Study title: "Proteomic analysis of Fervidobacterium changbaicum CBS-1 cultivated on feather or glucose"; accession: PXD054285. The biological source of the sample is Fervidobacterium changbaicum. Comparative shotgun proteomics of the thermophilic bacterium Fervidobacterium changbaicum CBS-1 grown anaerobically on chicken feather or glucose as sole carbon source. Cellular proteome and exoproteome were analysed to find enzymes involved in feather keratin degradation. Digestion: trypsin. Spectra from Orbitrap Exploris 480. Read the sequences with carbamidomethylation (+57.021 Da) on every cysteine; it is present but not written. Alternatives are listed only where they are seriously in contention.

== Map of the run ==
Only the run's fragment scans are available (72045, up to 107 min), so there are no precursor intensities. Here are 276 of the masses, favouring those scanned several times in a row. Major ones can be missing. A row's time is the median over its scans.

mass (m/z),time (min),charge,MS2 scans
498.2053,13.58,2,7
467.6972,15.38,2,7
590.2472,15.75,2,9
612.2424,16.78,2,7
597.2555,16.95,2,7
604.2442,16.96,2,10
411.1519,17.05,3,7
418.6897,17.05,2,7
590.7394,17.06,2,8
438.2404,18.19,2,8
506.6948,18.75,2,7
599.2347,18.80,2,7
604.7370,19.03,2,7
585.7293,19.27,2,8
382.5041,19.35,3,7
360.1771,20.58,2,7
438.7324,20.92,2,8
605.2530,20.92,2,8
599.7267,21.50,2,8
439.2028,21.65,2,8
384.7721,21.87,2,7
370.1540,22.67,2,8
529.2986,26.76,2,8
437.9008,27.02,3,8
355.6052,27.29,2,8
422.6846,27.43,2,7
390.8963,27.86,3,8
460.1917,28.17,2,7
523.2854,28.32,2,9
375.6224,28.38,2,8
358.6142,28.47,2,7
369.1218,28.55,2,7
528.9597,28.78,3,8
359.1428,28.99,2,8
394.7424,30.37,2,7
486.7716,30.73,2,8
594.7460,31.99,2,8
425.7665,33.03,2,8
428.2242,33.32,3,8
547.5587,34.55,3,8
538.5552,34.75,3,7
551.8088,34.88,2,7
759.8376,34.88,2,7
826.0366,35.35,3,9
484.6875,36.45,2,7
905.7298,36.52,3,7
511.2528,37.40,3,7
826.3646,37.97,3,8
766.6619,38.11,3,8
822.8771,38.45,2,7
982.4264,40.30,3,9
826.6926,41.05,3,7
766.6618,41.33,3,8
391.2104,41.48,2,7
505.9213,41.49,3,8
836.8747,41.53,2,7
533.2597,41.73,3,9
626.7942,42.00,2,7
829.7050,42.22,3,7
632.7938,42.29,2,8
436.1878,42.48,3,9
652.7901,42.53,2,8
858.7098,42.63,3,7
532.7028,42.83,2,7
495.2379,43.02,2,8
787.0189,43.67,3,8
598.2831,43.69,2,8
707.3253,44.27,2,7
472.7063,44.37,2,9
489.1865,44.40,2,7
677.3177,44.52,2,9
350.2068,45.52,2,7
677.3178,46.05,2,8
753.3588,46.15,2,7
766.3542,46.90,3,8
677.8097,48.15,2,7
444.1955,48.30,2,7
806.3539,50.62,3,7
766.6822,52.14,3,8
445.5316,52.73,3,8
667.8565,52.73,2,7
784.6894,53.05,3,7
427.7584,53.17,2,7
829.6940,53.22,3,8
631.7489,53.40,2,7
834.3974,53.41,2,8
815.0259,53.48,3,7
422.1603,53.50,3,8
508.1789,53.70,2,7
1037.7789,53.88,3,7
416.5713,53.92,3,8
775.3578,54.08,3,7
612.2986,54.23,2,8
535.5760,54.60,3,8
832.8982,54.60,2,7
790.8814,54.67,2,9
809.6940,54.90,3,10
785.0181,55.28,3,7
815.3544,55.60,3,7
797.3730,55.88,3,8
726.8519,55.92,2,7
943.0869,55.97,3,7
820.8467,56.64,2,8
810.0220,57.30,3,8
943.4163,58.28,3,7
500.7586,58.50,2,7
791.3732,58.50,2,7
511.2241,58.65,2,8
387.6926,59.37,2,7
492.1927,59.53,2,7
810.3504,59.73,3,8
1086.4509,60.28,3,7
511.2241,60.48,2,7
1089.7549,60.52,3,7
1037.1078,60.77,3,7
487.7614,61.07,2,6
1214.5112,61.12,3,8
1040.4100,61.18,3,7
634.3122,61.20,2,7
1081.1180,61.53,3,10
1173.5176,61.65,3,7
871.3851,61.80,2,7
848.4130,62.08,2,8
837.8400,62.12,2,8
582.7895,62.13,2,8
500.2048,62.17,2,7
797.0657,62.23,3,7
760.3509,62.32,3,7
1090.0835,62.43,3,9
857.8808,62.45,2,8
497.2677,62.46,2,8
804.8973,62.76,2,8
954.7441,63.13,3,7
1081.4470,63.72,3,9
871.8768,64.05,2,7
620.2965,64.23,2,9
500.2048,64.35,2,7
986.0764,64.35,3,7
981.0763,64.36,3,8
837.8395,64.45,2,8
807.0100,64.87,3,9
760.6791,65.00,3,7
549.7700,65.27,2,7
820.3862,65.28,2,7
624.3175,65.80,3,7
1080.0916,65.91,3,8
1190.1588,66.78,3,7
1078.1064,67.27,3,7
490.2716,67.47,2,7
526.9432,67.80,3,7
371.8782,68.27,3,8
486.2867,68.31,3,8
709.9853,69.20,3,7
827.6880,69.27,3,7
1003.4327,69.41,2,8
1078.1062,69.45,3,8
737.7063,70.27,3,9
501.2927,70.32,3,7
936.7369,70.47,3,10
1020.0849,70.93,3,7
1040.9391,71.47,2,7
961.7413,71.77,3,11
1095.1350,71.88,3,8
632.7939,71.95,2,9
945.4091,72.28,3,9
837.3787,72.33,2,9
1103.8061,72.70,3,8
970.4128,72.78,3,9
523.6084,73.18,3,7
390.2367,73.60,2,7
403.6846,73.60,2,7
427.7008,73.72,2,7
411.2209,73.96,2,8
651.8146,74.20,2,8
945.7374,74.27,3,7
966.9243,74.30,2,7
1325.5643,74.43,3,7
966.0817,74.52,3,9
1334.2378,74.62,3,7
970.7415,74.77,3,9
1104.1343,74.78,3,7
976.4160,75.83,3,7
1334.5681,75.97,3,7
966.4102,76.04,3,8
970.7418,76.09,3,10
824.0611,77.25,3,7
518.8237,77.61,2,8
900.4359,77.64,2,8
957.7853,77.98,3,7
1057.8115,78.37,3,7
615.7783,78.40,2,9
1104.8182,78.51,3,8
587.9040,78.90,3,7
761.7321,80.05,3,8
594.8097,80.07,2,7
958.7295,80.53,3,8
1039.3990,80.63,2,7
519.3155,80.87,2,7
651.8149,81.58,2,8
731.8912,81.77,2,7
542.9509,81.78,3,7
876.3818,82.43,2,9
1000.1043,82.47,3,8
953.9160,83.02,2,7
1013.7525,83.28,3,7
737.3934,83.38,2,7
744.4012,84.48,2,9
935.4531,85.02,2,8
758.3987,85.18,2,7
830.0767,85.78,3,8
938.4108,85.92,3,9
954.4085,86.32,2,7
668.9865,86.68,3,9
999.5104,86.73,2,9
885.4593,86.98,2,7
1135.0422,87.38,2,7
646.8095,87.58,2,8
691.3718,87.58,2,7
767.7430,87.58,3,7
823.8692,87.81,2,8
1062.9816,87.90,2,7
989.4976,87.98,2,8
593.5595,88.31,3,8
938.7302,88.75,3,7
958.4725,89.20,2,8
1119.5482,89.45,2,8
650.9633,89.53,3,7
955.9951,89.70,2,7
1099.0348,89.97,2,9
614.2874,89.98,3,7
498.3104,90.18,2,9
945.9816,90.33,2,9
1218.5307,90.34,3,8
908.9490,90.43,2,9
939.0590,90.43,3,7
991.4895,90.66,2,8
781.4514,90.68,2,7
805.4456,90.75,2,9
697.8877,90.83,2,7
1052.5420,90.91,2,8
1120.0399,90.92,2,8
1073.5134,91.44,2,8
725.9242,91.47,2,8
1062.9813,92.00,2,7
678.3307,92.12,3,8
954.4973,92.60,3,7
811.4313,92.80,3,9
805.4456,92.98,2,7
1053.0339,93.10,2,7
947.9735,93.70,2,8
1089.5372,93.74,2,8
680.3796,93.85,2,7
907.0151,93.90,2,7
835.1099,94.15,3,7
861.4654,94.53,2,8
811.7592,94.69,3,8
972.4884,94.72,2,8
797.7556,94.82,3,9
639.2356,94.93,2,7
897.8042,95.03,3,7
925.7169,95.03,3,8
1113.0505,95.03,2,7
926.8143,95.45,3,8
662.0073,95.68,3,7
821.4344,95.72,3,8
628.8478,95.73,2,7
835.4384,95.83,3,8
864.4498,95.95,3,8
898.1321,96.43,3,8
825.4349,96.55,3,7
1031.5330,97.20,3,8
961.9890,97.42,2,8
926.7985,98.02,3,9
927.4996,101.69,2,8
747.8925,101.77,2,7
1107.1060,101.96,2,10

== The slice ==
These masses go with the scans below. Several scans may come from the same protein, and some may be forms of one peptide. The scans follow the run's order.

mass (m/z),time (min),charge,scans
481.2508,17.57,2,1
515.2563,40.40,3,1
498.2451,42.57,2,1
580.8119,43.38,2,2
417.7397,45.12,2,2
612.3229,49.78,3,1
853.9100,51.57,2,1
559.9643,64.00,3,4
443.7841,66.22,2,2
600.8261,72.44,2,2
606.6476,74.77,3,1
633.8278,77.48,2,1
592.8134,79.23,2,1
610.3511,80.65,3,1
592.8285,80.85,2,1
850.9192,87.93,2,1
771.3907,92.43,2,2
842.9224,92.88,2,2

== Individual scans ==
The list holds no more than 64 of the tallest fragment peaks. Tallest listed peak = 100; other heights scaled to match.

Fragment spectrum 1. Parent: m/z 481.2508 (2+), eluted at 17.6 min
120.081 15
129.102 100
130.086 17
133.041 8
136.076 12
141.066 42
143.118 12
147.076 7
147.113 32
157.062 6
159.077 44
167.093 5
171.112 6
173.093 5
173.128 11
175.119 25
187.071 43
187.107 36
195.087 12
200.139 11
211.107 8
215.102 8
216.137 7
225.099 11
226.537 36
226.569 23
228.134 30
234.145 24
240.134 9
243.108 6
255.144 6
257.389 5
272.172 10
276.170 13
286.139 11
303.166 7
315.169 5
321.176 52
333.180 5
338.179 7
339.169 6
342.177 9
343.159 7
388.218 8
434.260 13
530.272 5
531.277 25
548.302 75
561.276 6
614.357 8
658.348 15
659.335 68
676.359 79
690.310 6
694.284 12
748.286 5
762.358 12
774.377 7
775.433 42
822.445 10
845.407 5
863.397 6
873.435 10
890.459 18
ID: ADVQNLSSK, probability 0.99
Protein: SLH domain-containing protein (CBS1_02230, A0ABX5QR12)
Peak annotations: 129.102 (y1-H2O), 130.086 (y1-NH3), 147.113 (y1), 159.077 (a2), 187.071 (b2), 187.107 (internal-DV-CO), 200.139 (internal-VQ-CO), 215.102 (internal-DV), 216.137 (y2-H2O), 228.134 (internal-VQ), 234.145 (y2), 243.108 (internal-QN), 286.139 (b3), 303.166 (y3-H2O), 321.176 (y3), 342.177 (internal-VQN), 343.159 (internal-DVQ), 388.218 (y7++), 434.260 (y4), 531.277 (y5-NH3), 548.302 (y5), 658.348 (y6-H2O), 659.335 (y6-NH3), 676.359 (y6), 775.433 (y7), 873.435 (y8-NH3), 890.459 (y8)

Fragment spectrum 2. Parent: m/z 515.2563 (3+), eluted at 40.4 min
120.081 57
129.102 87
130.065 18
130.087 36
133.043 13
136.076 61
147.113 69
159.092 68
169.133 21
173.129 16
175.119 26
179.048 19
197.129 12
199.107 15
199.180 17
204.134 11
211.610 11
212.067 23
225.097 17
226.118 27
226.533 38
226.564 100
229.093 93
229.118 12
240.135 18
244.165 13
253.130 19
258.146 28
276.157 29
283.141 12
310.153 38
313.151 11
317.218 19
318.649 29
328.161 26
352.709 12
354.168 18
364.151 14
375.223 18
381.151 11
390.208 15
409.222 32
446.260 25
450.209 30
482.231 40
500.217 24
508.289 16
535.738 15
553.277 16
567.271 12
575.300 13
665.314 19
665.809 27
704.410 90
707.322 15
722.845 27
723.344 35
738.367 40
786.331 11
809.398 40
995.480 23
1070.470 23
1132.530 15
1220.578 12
ID: VPQSHWAYEAVEK, probability 0.99
Protein: SLH domain-containing protein (CBS1_02230, A0ABX5QR12)
Peak annotations: 129.102 (y1-H2O), 130.087 (y1-NH3), 136.076 (immonium Y), 147.113 (y1), 159.092 (immonium W), 169.133 (a2), 197.129 (b2), 258.146 (y2-H2O), 276.157 (y2), 313.151 (internal-PQS), 364.151 (internal-AYE), 375.223 (y3), 446.260 (y4), 450.209 (internal-PQSH), 482.231 (y12+++), 575.300 (y5), 665.314 (y11-H2O++), 665.809 (y11-NH3++), 707.322 (internal-PQSHWA), 722.845 (y12++), 723.344 (y12++ M+1), 738.367 (y6), 809.398 (y7), 995.480 (y8), 1132.530 (y9)

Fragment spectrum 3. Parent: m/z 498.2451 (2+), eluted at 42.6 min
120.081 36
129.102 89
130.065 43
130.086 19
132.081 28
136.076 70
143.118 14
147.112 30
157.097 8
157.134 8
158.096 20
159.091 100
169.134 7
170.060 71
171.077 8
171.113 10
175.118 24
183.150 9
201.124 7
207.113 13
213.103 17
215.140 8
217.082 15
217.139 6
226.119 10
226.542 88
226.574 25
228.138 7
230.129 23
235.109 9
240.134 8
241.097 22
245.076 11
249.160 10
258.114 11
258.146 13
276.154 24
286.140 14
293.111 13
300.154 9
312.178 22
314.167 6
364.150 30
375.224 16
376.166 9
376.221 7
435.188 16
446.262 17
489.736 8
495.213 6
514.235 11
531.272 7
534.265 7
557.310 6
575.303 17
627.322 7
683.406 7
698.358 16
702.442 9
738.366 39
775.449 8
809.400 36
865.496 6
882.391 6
Relative to scan 2, the neutral mass is about 548.27 Da lighter. The peaks in common include scan 2's y1, y2, y3, y4, y5, y6 and y7.
ID: WAYEAVEK, probability 0.99
Protein: SLH domain-containing protein (CBS1_02230, A0ABX5QR12)
Peak annotations: 129.102 (y1-H2O), 130.086 (y1-NH3), 136.076 (immonium Y), 147.112 (y1), 159.091 (immonium W), 230.129 (a2), 258.146 (y2-H2O), 276.154 (y2), 300.154 (internal-EAV), 364.150 (internal-AYE), 375.224 (y3), 435.188 (internal-AYEA), 446.262 (y4), 489.736 (p-NH3++), 575.303 (y5), 738.366 (y6), 809.400 (y7)

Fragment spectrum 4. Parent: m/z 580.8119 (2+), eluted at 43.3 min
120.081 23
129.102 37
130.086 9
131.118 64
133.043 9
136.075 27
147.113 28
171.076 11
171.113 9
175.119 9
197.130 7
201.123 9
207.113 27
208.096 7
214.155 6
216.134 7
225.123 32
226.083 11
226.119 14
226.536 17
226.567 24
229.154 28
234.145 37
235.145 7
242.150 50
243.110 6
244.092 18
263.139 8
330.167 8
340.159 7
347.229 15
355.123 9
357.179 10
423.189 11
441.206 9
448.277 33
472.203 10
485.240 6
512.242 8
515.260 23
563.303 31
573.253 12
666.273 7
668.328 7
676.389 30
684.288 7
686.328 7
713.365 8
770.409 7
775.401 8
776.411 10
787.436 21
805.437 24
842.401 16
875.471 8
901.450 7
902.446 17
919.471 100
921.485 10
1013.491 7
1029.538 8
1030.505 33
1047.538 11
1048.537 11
ID: IQNELDTLSK, probability 0.99
Protein: SLH domain-containing protein (CBS1_02230, A0ABX5QR12)
Peak annotations: 129.102 (y1-H2O), 130.086 (y1-NH3), 147.113 (y1), 201.123 (internal-LS), 214.155 (a2), 216.134 (y2-H2O), 225.123 (b2-NH3), 226.083 (internal-NE-H2O), 234.145 (y2), 242.150 (b2), 243.110 (internal-QN), 244.092 (internal-NE), 330.167 (internal-LDT), 347.229 (y3), 357.179 (internal-NEL), 448.277 (y4), 472.203 (internal-NELD), 485.240 (b4), 515.260 (y9-H2O++), 563.303 (y5), 676.389 (y6), 805.437 (y7), 901.450 (y8-H2O), 902.446 (y8-NH3), 919.471 (y8), 1029.538 (y9-H2O), 1030.505 (y9-NH3), 1047.538 (y9), 1048.537 (y9 M+1)

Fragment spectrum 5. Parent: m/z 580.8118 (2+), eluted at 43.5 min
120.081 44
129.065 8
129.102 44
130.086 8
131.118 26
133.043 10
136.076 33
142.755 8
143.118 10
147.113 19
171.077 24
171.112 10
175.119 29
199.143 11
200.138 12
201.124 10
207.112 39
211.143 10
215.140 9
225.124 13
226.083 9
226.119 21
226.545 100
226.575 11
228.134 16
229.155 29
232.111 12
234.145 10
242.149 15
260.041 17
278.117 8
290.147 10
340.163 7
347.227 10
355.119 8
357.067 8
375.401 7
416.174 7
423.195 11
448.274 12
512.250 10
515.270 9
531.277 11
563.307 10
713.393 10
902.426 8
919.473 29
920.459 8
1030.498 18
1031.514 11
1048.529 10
Same precursor as scan 4 and at about the same time. The peaks in common include scan 4's b2, y1, y2, y3, y4, y5 and y8.
ID: IQNELDTLSK, probability 0.99
Protein: SLH domain-containing protein (CBS1_02230, A0ABX5QR12)
Peak annotations: 129.102 (y1-H2O), 130.086 (y1-NH3), 147.113 (y1), 225.124 (b2-NH3), 234.145 (y2), 242.149 (b2), 347.227 (y3), 448.274 (y4), 515.270 (y9-H2O++), 563.307 (y5), 919.473 (y8), 1030.498 (y9-NH3)

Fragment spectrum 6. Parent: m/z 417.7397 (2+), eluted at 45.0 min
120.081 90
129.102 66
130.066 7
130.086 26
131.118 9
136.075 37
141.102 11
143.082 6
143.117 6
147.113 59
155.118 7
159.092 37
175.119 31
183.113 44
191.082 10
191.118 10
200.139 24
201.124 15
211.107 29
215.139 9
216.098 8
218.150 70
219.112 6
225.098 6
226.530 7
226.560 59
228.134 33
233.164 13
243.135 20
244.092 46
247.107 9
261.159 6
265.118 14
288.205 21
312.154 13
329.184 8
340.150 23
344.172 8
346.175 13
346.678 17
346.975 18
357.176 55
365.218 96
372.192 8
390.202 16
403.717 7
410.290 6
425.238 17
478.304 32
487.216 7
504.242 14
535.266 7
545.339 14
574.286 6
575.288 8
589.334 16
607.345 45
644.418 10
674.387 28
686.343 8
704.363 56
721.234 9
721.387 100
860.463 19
ID: LNELFAK, probability 0.99
Protein: SLH domain-containing protein (CBS1_02230, A0ABX5QR12)
Peak annotations: 120.081 (immonium F), 129.102 (y1-H2O), 130.086 (y1-NH3), 147.113 (y1), 191.118 (internal-FA-CO), 200.139 (a2), 201.124 (y2-NH3), 211.107 (b2-NH3), 215.139 (internal-EL-CO), 216.098 (internal-NE-CO), 218.150 (y2), 219.112 (internal-FA), 228.134 (b2), 233.164 (internal-LF-CO), 243.135 (internal-EL), 244.092 (internal-NE), 261.159 (internal-LF), 329.184 (a3), 340.150 (b3-NH3), 357.176 (b3), 365.218 (y3), 372.192 (internal-ELF-H2O), 390.202 (internal-ELF), 478.304 (y4), 504.242 (internal-NELF), 589.334 (y5-H2O), 607.345 (y5), 704.363 (y6-NH3), 721.387 (y6)

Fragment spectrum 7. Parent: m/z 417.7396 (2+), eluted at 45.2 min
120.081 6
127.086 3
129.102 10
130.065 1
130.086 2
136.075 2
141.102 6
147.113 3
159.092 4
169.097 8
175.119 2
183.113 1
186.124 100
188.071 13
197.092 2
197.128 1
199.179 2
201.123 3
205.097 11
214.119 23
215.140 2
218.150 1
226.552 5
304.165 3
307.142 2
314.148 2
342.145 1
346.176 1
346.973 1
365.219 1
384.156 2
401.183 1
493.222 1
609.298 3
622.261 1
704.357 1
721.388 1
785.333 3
The same precursor as scan 6 and at about the same time. Shared peaks include scan 6's y1, y2, y3 and y6.
ID: LNELFAK, probability 0.90
Protein: SLH domain-containing protein (CBS1_02230, A0ABX5QR12)
Peak annotations: 120.081 (immonium F), 129.102 (y1-H2O), 130.086 (y1-NH3), 147.113 (y1), 201.123 (y2-NH3), 218.150 (y2), 365.219 (y3), 704.357 (y6-NH3), 721.388 (y6)

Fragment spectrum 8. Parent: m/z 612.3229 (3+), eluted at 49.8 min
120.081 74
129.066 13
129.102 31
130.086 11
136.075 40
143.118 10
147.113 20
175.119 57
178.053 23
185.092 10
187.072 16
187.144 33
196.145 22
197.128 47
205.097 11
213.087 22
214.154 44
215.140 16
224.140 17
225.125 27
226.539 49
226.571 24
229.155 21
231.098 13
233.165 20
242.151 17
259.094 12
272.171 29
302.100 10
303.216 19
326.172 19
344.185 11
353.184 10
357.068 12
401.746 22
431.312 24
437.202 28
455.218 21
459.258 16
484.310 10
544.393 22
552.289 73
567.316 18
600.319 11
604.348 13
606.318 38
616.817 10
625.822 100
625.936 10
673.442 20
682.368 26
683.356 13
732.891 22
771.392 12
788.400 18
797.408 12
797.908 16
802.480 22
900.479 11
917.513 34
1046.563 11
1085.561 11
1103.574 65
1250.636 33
ID: QLETLFGEDEEIKKR, probability 0.99
Protein: SLH domain-containing protein (CBS1_02230, A0ABX5QR12)
Peak annotations: 120.081 (immonium F), 175.119 (y1), 187.072 (internal-GE), 187.144 (internal-TL-CO), 197.128 (internal-TL-H2O), 205.097 (internal-FG), 213.087 (internal-ET-H2O), 214.154 (a2), 215.140 (internal-TL), 224.140 (b2-H2O), 225.125 (b2-NH3), 231.098 (internal-ET), 242.151 (b2), 259.094 (internal-EE), 302.100 (internal-GED), 303.216 (y2), 326.172 (internal-LET-H2O), 344.185 (internal-LET), 353.184 (b3-H2O), 401.746 (y6++), 431.312 (y3), 455.218 (b4-NH3), 459.258 (y7++), 544.393 (y4), 552.289 (y9++), 567.316 (b5-H2O), 606.318 (p-H2O+++), 616.817 (y10-H2O++), 625.822 (y10++), 673.442 (y5), 682.368 (y11++), 732.891 (y12++), 771.392 (b7-H2O), 788.400 (y13-H2O++), 797.408 (y13++), 797.908 (y13++ M+1), 802.480 (y6), 900.479 (y7-NH3), 917.513 (y7), 1046.563 (y8), 1085.561 (y9-H2O), 1103.574 (y9), 1250.636 (y10)

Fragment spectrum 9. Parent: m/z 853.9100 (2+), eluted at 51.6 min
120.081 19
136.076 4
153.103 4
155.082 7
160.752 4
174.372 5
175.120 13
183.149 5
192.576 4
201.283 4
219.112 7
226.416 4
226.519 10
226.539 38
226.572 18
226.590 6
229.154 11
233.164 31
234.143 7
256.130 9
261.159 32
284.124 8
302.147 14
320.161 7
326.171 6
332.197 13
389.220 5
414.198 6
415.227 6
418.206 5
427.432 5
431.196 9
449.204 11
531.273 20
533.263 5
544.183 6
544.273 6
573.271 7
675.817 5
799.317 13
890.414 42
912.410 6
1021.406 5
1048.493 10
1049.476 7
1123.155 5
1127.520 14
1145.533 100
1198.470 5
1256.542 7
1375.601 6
ID: IFATEPGTPSEDDISK, probability 0.90
Protein: SLH domain-containing protein (CBS1_02230, A0ABX5QR12)
Peak annotations: 120.081 (immonium F), 155.082 (internal-PG), 219.112 (internal-FA), 233.164 (a2), 234.143 (y2), 256.130 (internal-PGT), 261.159 (b2), 284.124 (internal-EPG), 320.161 (internal-FAT), 332.197 (b3), 415.227 (b4-H2O), 449.204 (internal-FATE), 544.273 (b5-H2O), 573.271 (y11++), 890.414 (y8), 1048.493 (y10), 1127.520 (y11-H2O), 1145.533 (y11), 1256.542 (y12-H2O), 1375.601 (y13)

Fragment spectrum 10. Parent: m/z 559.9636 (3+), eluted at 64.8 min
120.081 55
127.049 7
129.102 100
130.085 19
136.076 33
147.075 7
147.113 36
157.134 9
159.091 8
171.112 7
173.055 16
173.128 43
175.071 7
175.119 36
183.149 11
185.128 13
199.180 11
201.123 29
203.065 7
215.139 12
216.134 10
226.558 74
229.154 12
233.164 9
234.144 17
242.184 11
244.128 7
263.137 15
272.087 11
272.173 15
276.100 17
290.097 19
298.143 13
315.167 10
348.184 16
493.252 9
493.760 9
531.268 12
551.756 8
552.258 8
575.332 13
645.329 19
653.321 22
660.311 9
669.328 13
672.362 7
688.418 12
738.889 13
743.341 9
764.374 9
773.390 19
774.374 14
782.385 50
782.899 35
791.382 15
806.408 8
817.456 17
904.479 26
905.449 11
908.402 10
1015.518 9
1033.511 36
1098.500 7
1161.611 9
ID: ISDSLKELENSLNSK with an M+1 precursor, probability 0.99
Protein: SLH domain-containing protein (CBS1_02230, A0ABX5QR12)
Peak annotations: 129.102 (y1-H2O), 130.085 (y1-NH3), 147.113 (y1), 173.128 (a2), 201.123 (b2), 216.134 (y2-H2O), 234.144 (y2), 272.087 (internal-SDS-H2O), 290.097 (internal-SDS), 298.143 (b3-H2O), 315.167 (internal-NSL), 348.184 (y3), 531.268 (y5-NH3), 645.329 (y6-NH3), 672.362 (y12-H2O++), 738.889 (y13++), 773.390 (b7), 774.374 (y7-NH3), 782.385 (y14++), 791.382 (y7), 904.479 (y8), 1015.518 (b9), 1033.511 (y9), 1161.611 (y10)

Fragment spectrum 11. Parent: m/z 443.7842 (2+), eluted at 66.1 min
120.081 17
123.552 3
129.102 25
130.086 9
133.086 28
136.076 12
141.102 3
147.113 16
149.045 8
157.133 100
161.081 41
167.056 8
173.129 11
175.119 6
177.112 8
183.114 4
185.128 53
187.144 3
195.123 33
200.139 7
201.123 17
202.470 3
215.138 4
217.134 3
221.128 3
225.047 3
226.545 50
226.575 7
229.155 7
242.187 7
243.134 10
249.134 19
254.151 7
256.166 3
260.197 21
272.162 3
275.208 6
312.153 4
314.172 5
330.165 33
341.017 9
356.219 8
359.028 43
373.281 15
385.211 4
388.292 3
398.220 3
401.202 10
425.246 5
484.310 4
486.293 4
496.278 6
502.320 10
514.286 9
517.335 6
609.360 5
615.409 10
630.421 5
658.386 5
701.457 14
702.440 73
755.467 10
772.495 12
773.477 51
ID: LASLELLK, probability 0.99
Protein: SLH domain-containing protein (CBS1_02230, A0ABX5QR12)
Peak annotations: 129.102 (y1-H2O), 130.086 (y1-NH3), 147.113 (y1), 157.133 (a2), 173.129 (internal-SL-CO), 183.114 (internal-SL-H2O), 185.128 (b2), 201.123 (internal-SL), 215.138 (internal-LE-CO), 242.187 (y2-H2O), 243.134 (internal-LE), 254.151 (b3-H2O), 260.197 (y2), 272.162 (b3), 312.153 (internal-SLE-H2O), 330.165 (internal-SLE), 356.219 (internal-LEL), 373.281 (y3), 401.202 (internal-ASLE), 484.310 (y4-H2O), 486.293 (a5), 496.278 (b5-H2O), 502.320 (y4), 514.286 (b5), 609.360 (b6-H2O), 615.409 (y5), 702.440 (y6), 755.467 (y7-H2O), 773.477 (y7)

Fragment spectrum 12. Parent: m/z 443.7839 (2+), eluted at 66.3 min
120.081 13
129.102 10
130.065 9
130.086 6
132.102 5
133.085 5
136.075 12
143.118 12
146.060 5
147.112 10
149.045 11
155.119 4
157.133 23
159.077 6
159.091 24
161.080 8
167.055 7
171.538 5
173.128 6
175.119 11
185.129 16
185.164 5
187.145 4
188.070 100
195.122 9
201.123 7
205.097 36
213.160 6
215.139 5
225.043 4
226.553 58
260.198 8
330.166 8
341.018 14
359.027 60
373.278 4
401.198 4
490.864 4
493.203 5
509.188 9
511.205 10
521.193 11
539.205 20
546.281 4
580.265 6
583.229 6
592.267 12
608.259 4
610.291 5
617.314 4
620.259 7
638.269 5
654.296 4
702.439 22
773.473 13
Same precursor as scan 11 and at about the same time. Shared peaks include that scan's b2, y1, y2, y3, y6 and y7.
ID: LASLELLK, probability 0.90
Protein: SLH domain-containing protein (CBS1_02230, A0ABX5QR12)
Peak annotations: 129.102 (y1-H2O), 130.086 (y1-NH3), 147.112 (y1), 157.133 (a2), 185.129 (b2), 260.198 (y2), 373.278 (y3), 702.439 (y6), 773.473 (y7)

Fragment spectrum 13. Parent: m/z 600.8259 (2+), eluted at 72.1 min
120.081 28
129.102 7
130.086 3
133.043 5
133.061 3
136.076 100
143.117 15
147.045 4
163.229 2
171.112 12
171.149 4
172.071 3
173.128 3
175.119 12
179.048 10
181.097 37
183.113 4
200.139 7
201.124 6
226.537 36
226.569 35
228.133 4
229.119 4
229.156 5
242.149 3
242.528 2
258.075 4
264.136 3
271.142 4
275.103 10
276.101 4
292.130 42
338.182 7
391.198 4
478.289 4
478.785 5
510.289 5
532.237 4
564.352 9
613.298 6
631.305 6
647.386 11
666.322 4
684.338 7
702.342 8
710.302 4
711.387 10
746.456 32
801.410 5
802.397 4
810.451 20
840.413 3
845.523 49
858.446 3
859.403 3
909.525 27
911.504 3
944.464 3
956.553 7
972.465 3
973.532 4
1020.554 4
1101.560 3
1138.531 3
ID: YQVVM(ox)LLYR, probability 0.99
Protein: SLH domain-containing protein (CBS1_02230, A0ABX5QR12)
Peak annotations: 136.076 (immonium Y), 175.119 (y1), 264.136 (a2), 275.103 (b2-NH3), 292.130 (b2), 338.182 (y2), 391.198 (b3), 564.352 (y4), 647.386 (y5-CH4SO), 711.387 (y5), 746.456 (y6-CH4SO), 810.451 (y6), 845.523 (y7-CH4SO), 909.525 (y7), 1020.554 (y8-NH3)

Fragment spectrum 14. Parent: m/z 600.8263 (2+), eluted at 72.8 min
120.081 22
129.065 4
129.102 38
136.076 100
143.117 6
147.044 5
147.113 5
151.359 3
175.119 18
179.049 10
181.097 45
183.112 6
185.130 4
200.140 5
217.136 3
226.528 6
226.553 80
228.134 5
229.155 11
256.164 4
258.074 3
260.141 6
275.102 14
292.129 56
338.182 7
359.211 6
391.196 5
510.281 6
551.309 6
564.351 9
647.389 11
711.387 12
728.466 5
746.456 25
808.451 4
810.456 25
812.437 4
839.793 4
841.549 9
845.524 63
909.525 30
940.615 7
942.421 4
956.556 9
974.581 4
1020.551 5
Same precursor as scan 13. Recurring here: scan 13's b2, b3, y1, y2, y4, y5, y6 and y7.
ID: YQVVM(ox)LLYR, probability 0.99
Protein: SLH domain-containing protein (CBS1_02230, A0ABX5QR12)
Peak annotations: 136.076 (immonium Y), 175.119 (y1), 275.102 (b2-NH3), 292.129 (b2), 338.182 (y2), 391.196 (b3), 564.351 (y4), 647.389 (y5-CH4SO), 711.387 (y5), 746.456 (y6-CH4SO), 810.456 (y6), 845.524 (y7-CH4SO), 909.525 (y7), 1020.551 (y8-NH3)

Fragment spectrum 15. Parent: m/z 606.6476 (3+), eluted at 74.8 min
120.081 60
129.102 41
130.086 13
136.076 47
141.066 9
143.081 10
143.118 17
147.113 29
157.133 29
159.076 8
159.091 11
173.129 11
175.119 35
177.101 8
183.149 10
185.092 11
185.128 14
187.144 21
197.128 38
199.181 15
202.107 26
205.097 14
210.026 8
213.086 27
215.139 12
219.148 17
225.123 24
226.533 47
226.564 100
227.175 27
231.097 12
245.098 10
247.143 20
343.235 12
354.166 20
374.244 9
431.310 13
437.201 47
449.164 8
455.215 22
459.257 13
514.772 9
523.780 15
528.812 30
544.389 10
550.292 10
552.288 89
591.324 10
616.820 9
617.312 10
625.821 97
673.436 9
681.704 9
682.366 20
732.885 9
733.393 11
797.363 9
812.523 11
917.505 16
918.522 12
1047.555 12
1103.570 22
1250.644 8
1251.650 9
Against scan 8, the neutral mass is about 17.03 Da lighter. The peaks in common include scan 8's y7, y7++, y9, y9++, y10, y10++, y11++ and y12++. Moved by the same mass: that scan's b2 to 225.123.
ID: (pyro)-QLETLFGEDEEIKKR, probability 0.99
Protein: SLH domain-containing protein (CBS1_02230, A0ABX5QR12)
Peak annotations: 120.081 (immonium F), 175.119 (y1), 177.101 (internal-FG-CO), 187.144 (internal-TL-CO), 197.128 (a2), 205.097 (internal-FG), 213.086 (internal-ET-H2O), 215.139 (internal-TL), 225.123 (b2), 231.097 (internal-ET), 354.166 (b3), 431.310 (y3), 437.201 (b4-H2O), 449.164 (internal-FGED), 455.215 (b4), 459.257 (y7++), 514.772 (y8-H2O++), 523.780 (y8++), 544.389 (y4), 550.292 (b5-H2O), 552.288 (y9++), 616.820 (y10-H2O++), 617.312 (y10-NH3++), 625.821 (y10++), 673.436 (y5), 682.366 (y11++), 732.885 (y12++), 733.393 (y12++ M+1), 917.505 (y7), 1103.570 (y9), 1250.644 (y10), 1251.650 (y10 M+1)

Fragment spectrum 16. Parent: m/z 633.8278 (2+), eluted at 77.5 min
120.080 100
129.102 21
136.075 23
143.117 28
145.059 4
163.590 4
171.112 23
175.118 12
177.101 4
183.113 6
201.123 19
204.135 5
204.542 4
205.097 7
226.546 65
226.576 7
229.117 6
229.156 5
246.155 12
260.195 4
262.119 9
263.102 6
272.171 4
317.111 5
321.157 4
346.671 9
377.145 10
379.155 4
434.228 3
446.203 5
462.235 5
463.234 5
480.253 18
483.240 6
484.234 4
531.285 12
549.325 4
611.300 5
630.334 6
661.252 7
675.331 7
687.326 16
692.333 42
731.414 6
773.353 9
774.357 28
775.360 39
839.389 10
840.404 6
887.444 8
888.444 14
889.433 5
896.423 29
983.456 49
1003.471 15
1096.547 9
ID: GIISGFPDGTFR, probability 0.99
Protein: SLH domain-containing protein (CBS1_02230, A0ABX5QR12)
Peak annotations: 120.080 (immonium F), 143.117 (a2), 145.059 (internal-SG), 171.112 (b2), 175.118 (y1), 177.101 (internal-GF-CO), 183.113 (internal-IS-H2O), 201.123 (internal-IS), 205.097 (internal-GF), 346.671 (y6++), 463.234 (y4-NH3), 480.253 (y4), 692.333 (y6), 896.423 (y8), 983.456 (y9), 1096.547 (y10)

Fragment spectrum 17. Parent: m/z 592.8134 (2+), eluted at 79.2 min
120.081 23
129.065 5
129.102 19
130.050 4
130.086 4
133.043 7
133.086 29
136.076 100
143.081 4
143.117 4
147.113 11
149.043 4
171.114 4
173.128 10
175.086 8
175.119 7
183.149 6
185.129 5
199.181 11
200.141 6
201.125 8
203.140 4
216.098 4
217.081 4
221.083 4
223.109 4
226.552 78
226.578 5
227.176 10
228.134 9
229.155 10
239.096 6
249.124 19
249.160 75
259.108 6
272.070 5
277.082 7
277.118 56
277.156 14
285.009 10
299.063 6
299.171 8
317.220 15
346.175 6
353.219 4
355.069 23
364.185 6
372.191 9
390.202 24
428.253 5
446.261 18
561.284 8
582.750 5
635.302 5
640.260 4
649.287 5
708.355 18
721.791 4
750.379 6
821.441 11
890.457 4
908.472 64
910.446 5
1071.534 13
ID: LYSLFDEGLK, probability 0.99
Protein: SLH domain-containing protein (CBS1_02230, A0ABX5QR12)
Peak annotations: 120.081 (immonium F), 129.102 (y1-H2O), 130.086 (y1-NH3), 136.076 (immonium Y), 143.117 (internal-GL-CO), 147.113 (y1), 171.114 (internal-GL), 173.128 (internal-SL-CO), 201.125 (internal-SL), 249.160 (a2), 277.156 (b2), 317.220 (y3), 346.175 (b3-H2O), 364.185 (b3), 428.253 (y4-H2O), 446.261 (y4), 561.284 (y5), 708.355 (y6), 821.441 (y7), 890.457 (y8-H2O), 908.472 (y8), 1071.534 (y9)

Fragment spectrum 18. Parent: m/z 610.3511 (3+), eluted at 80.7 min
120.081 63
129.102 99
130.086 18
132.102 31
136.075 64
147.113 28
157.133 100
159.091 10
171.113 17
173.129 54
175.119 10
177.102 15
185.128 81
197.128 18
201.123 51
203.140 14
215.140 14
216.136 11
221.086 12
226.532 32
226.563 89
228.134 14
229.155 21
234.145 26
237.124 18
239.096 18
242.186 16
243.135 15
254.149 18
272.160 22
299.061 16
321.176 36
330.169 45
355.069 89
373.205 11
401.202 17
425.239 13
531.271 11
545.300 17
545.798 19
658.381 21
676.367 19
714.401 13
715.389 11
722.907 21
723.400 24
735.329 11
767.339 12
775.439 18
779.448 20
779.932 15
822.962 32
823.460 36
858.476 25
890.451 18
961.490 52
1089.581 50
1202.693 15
Against scan 1, this peptide measures about 867.54 Da heavier. Recurring here: scan 1's y1, y2, y3, y6, y7 and y8.
ID: LASLELLKADVQNLSSK, probability 0.99
Protein: SLH domain-containing protein (CBS1_02230, A0ABX5QR12)
Peak annotations: 129.102 (y1-H2O), 130.086 (y1-NH3), 147.113 (y1), 157.133 (a2), 173.129 (internal-SL-CO), 185.128 (b2), 201.123 (internal-SL), 215.140 (internal-LE-CO), 216.136 (y2-H2O), 228.134 (internal-VQ), 234.145 (y2), 242.186 (internal-LK), 243.135 (internal-LE), 254.149 (b3-H2O), 272.160 (b3), 321.176 (y3), 330.169 (y6-NH3++), 401.202 (internal-ASLE), 531.271 (y5-NH3), 545.300 (y10++), 545.798 (y10++ M+1), 658.381 (y12++), 676.367 (y6), 714.401 (y13-NH3++), 722.907 (y13++), 775.439 (y7), 779.448 (y14++), 822.962 (y15++), 823.460 (y15++ M+1), 858.476 (y16++), 890.451 (y8), 961.490 (y9), 1089.581 (y10), 1202.693 (y11)

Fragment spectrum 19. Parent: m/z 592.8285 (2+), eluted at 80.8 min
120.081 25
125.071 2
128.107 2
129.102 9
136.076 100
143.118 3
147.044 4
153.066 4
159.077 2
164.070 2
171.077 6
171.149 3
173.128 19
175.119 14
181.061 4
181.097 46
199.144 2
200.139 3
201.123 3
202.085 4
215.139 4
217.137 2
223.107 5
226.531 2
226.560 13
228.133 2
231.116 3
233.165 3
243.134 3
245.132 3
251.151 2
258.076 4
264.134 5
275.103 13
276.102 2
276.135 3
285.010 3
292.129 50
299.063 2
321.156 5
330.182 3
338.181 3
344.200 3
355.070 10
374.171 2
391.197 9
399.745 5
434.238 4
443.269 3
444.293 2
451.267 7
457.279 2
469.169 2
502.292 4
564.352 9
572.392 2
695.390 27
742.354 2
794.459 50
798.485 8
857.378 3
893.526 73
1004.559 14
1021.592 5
Relative to scan 13, this peptide measures about 15.99 Da lighter. Shared peaks include that scan's b2, b3, y1, y2 and y4. Shifted by that mass: that scan's y5 to 695.390, y6 to 794.459, y7 to 893.526.
ID: YQVVMLLYR, probability 0.99
Protein: SLH domain-containing protein (CBS1_02230, A0ABX5QR12)
Peak annotations: 136.076 (immonium Y), 171.149 (internal-VV-CO), 175.119 (y1), 199.144 (internal-VV), 200.139 (internal-QV-CO), 217.137 (internal-ML-CO), 228.133 (internal-QV), 231.116 (internal-VM), 245.132 (internal-ML), 264.134 (a2), 275.103 (b2-NH3), 292.129 (b2), 321.156 (y2-NH3), 330.182 (internal-VVM), 338.181 (y2), 344.200 (internal-VML), 374.171 (b3-NH3), 391.197 (b3), 434.238 (y3-NH3), 443.269 (internal-VVML), 451.267 (y3), 564.352 (y4), 695.390 (y5), 794.459 (y6), 893.526 (y7), 1004.559 (y8-NH3), 1021.592 (y8)

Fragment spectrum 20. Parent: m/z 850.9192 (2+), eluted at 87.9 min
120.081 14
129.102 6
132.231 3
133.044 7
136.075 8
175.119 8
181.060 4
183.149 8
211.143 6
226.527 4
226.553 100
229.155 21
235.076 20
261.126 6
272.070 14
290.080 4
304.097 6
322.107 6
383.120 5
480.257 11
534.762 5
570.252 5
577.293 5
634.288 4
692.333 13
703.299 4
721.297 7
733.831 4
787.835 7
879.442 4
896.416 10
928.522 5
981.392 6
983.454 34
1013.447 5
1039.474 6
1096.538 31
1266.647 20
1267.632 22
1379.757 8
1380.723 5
Against scan 16, the neutral mass is about 434.18 Da heavier. The peaks in common include scan 16's y1, y4, y6, y8, y9 and y10.
ID: M(ox)SSLGIISGFPDGTFR, probability 0.99
Protein: SLH domain-containing protein (CBS1_02230, A0ABX5QR12)
Peak annotations: 120.081 (immonium F), 175.119 (y1), 235.076 (b2), 304.097 (b3-H2O), 322.107 (b3), 480.257 (y4), 692.333 (y6), 896.416 (y8), 983.454 (y9), 1096.538 (y10), 1266.647 (y12), 1379.757 (y13)

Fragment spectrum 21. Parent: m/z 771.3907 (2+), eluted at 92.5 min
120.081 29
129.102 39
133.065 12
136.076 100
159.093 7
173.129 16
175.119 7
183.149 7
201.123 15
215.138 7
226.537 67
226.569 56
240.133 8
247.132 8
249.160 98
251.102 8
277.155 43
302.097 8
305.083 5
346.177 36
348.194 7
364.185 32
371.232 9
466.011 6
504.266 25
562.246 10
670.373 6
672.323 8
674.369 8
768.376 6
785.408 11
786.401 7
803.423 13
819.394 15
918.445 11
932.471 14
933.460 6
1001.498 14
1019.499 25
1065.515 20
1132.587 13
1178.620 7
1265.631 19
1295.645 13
Against scan 17, this peptide measures about 357.15 Da heavier. Recurring here: that scan's b2 and b3. Moved by the same mass: that scan's y1 to 504.266 (y4 here), y3 to 674.369 (y6 here), y4 to 803.423 (y7 here), y5 to 918.445 (y8 here), y6 to 1065.515 (y9 here).
ID: LYSLFDEGLKEID, probability 0.99
Protein: SLH domain-containing protein (CBS1_02230, A0ABX5QR12)
Peak annotations: 120.081 (immonium F), 136.076 (immonium Y), 173.129 (internal-SL-CO), 201.123 (internal-SL), 247.132 (y2), 249.160 (a2), 251.102 (internal-YS), 277.155 (b2), 302.097 (internal-DEG), 346.177 (b3-H2O), 348.194 (internal-SLF), 364.185 (b3), 371.232 (internal-LKE), 504.266 (y4), 674.369 (y6), 785.408 (y7-H2O), 786.401 (y7-NH3), 803.423 (y7), 918.445 (y8), 1065.515 (y9), 1265.631 (y11), 1295.645 (b11)

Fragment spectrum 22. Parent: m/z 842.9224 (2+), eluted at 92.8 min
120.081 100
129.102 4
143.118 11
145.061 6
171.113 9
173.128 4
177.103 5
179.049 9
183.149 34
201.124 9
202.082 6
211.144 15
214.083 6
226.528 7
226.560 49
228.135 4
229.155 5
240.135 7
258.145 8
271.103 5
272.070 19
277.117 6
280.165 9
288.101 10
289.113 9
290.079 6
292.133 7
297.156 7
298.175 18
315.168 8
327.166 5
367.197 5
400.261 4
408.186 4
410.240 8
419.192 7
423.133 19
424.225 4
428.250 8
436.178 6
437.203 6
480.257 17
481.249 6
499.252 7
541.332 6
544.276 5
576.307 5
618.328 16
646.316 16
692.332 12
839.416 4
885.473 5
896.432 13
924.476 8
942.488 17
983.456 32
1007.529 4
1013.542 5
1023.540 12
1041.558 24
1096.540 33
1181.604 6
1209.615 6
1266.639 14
Relative to scan 20, the neutral mass is about 15.99 Da lighter. Recurring here: scan 20's y4, y6, y8, y9, y10 and y12.
ID: MSSLGIISGFPDGTFR, probability 0.99
Protein: SLH domain-containing protein (CBS1_02230, A0ABX5QR12)
Peak annotations: 120.081 (immonium F), 240.135 (internal-SLG-H2O), 258.145 (internal-SLG), 288.101 (b3-H2O), 419.192 (b4), 480.257 (y4), 692.332 (y6), 839.416 (y7), 896.432 (y8), 983.456 (y9), 1096.540 (y10), 1209.615 (y11), 1266.639 (y12)

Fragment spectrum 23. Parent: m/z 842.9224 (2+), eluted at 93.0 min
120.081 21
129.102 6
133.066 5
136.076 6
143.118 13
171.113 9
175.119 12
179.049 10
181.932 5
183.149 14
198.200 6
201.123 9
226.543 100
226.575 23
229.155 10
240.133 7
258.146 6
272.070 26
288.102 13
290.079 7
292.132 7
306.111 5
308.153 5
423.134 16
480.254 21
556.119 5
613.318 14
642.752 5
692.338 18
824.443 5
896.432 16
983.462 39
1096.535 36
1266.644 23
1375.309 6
Same precursor as scan 22 and at about the same time. Recurring here: that scan's y4, y6, y8, y9, y10 and y12.
ID: MSSLGIISGFPDGTFR, probability 0.99
Protein: SLH domain-containing protein (CBS1_02230, A0ABX5QR12)
Peak annotations: 120.081 (immonium F), 175.119 (y1), 240.133 (internal-SLG-H2O), 258.146 (internal-SLG), 288.102 (b3-H2O), 306.111 (b3), 480.254 (y4), 692.338 (y6), 896.432 (y8), 983.462 (y9), 1096.535 (y10), 1266.644 (y12)

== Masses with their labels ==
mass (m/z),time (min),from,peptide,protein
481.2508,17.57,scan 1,ADVQNLSSK,SLH domain-containing protein (A0ABX5QR12)
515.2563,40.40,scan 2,VPQSHWAYEAVEK,SLH domain-containing protein (A0ABX5QR12)
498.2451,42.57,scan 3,WAYEAVEK,SLH domain-containing protein (A0ABX5QR12)
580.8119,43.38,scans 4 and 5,IQNELDTLSK,SLH domain-containing protein (A0ABX5QR12)
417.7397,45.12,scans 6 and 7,LNELFAK,SLH domain-containing protein (A0ABX5QR12)
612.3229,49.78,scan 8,QLETLFGEDEEIKKR,SLH domain-containing protein (A0ABX5QR12)
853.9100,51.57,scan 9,IFATEPGTPSEDDISK,SLH domain-containing protein (A0ABX5QR12)
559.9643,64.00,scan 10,ISDSLKELENSLNSK with an M+1 precursor,SLH domain-containing protein (A0ABX5QR12)
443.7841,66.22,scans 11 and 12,LASLELLK,SLH domain-containing protein (A0ABX5QR12)
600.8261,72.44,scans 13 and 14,YQVVM(ox)LLYR,SLH domain-containing protein (A0ABX5QR12)
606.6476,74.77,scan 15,(pyro)-QLETLFGEDEEIKKR,SLH domain-containing protein (A0ABX5QR12)
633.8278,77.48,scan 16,GIISGFPDGTFR,SLH domain-containing protein (A0ABX5QR12)
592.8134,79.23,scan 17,LYSLFDEGLK,SLH domain-containing protein (A0ABX5QR12)
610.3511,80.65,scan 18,LASLELLKADVQNLSSK,SLH domain-containing protein (A0ABX5QR12)
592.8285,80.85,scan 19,YQVVMLLYR,SLH domain-containing protein (A0ABX5QR12)
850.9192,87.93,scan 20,M(ox)SSLGIISGFPDGTFR,SLH domain-containing protein (A0ABX5QR12)
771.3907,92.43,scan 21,LYSLFDEGLKEID,SLH domain-containing protein (A0ABX5QR12)
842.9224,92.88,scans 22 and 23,MSSLGIISGFPDGTFR,SLH domain-containing protein (A0ABX5QR12)

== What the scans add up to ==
- Scans 1, 2, 3, 4, 5, 6, 7, 8, 9, 10, 11, 12, 13, 14, 15, 16, 17, 18, 19, 20, 21, 22 and 23: 15 peptides of SLH domain-containing protein (CBS1_02230, A0ABX5QR12). These scans cover residues 28-56, 64-85, 216-230, 264-280, 298-313, 335-344 and 352-373 of its 1020 residues.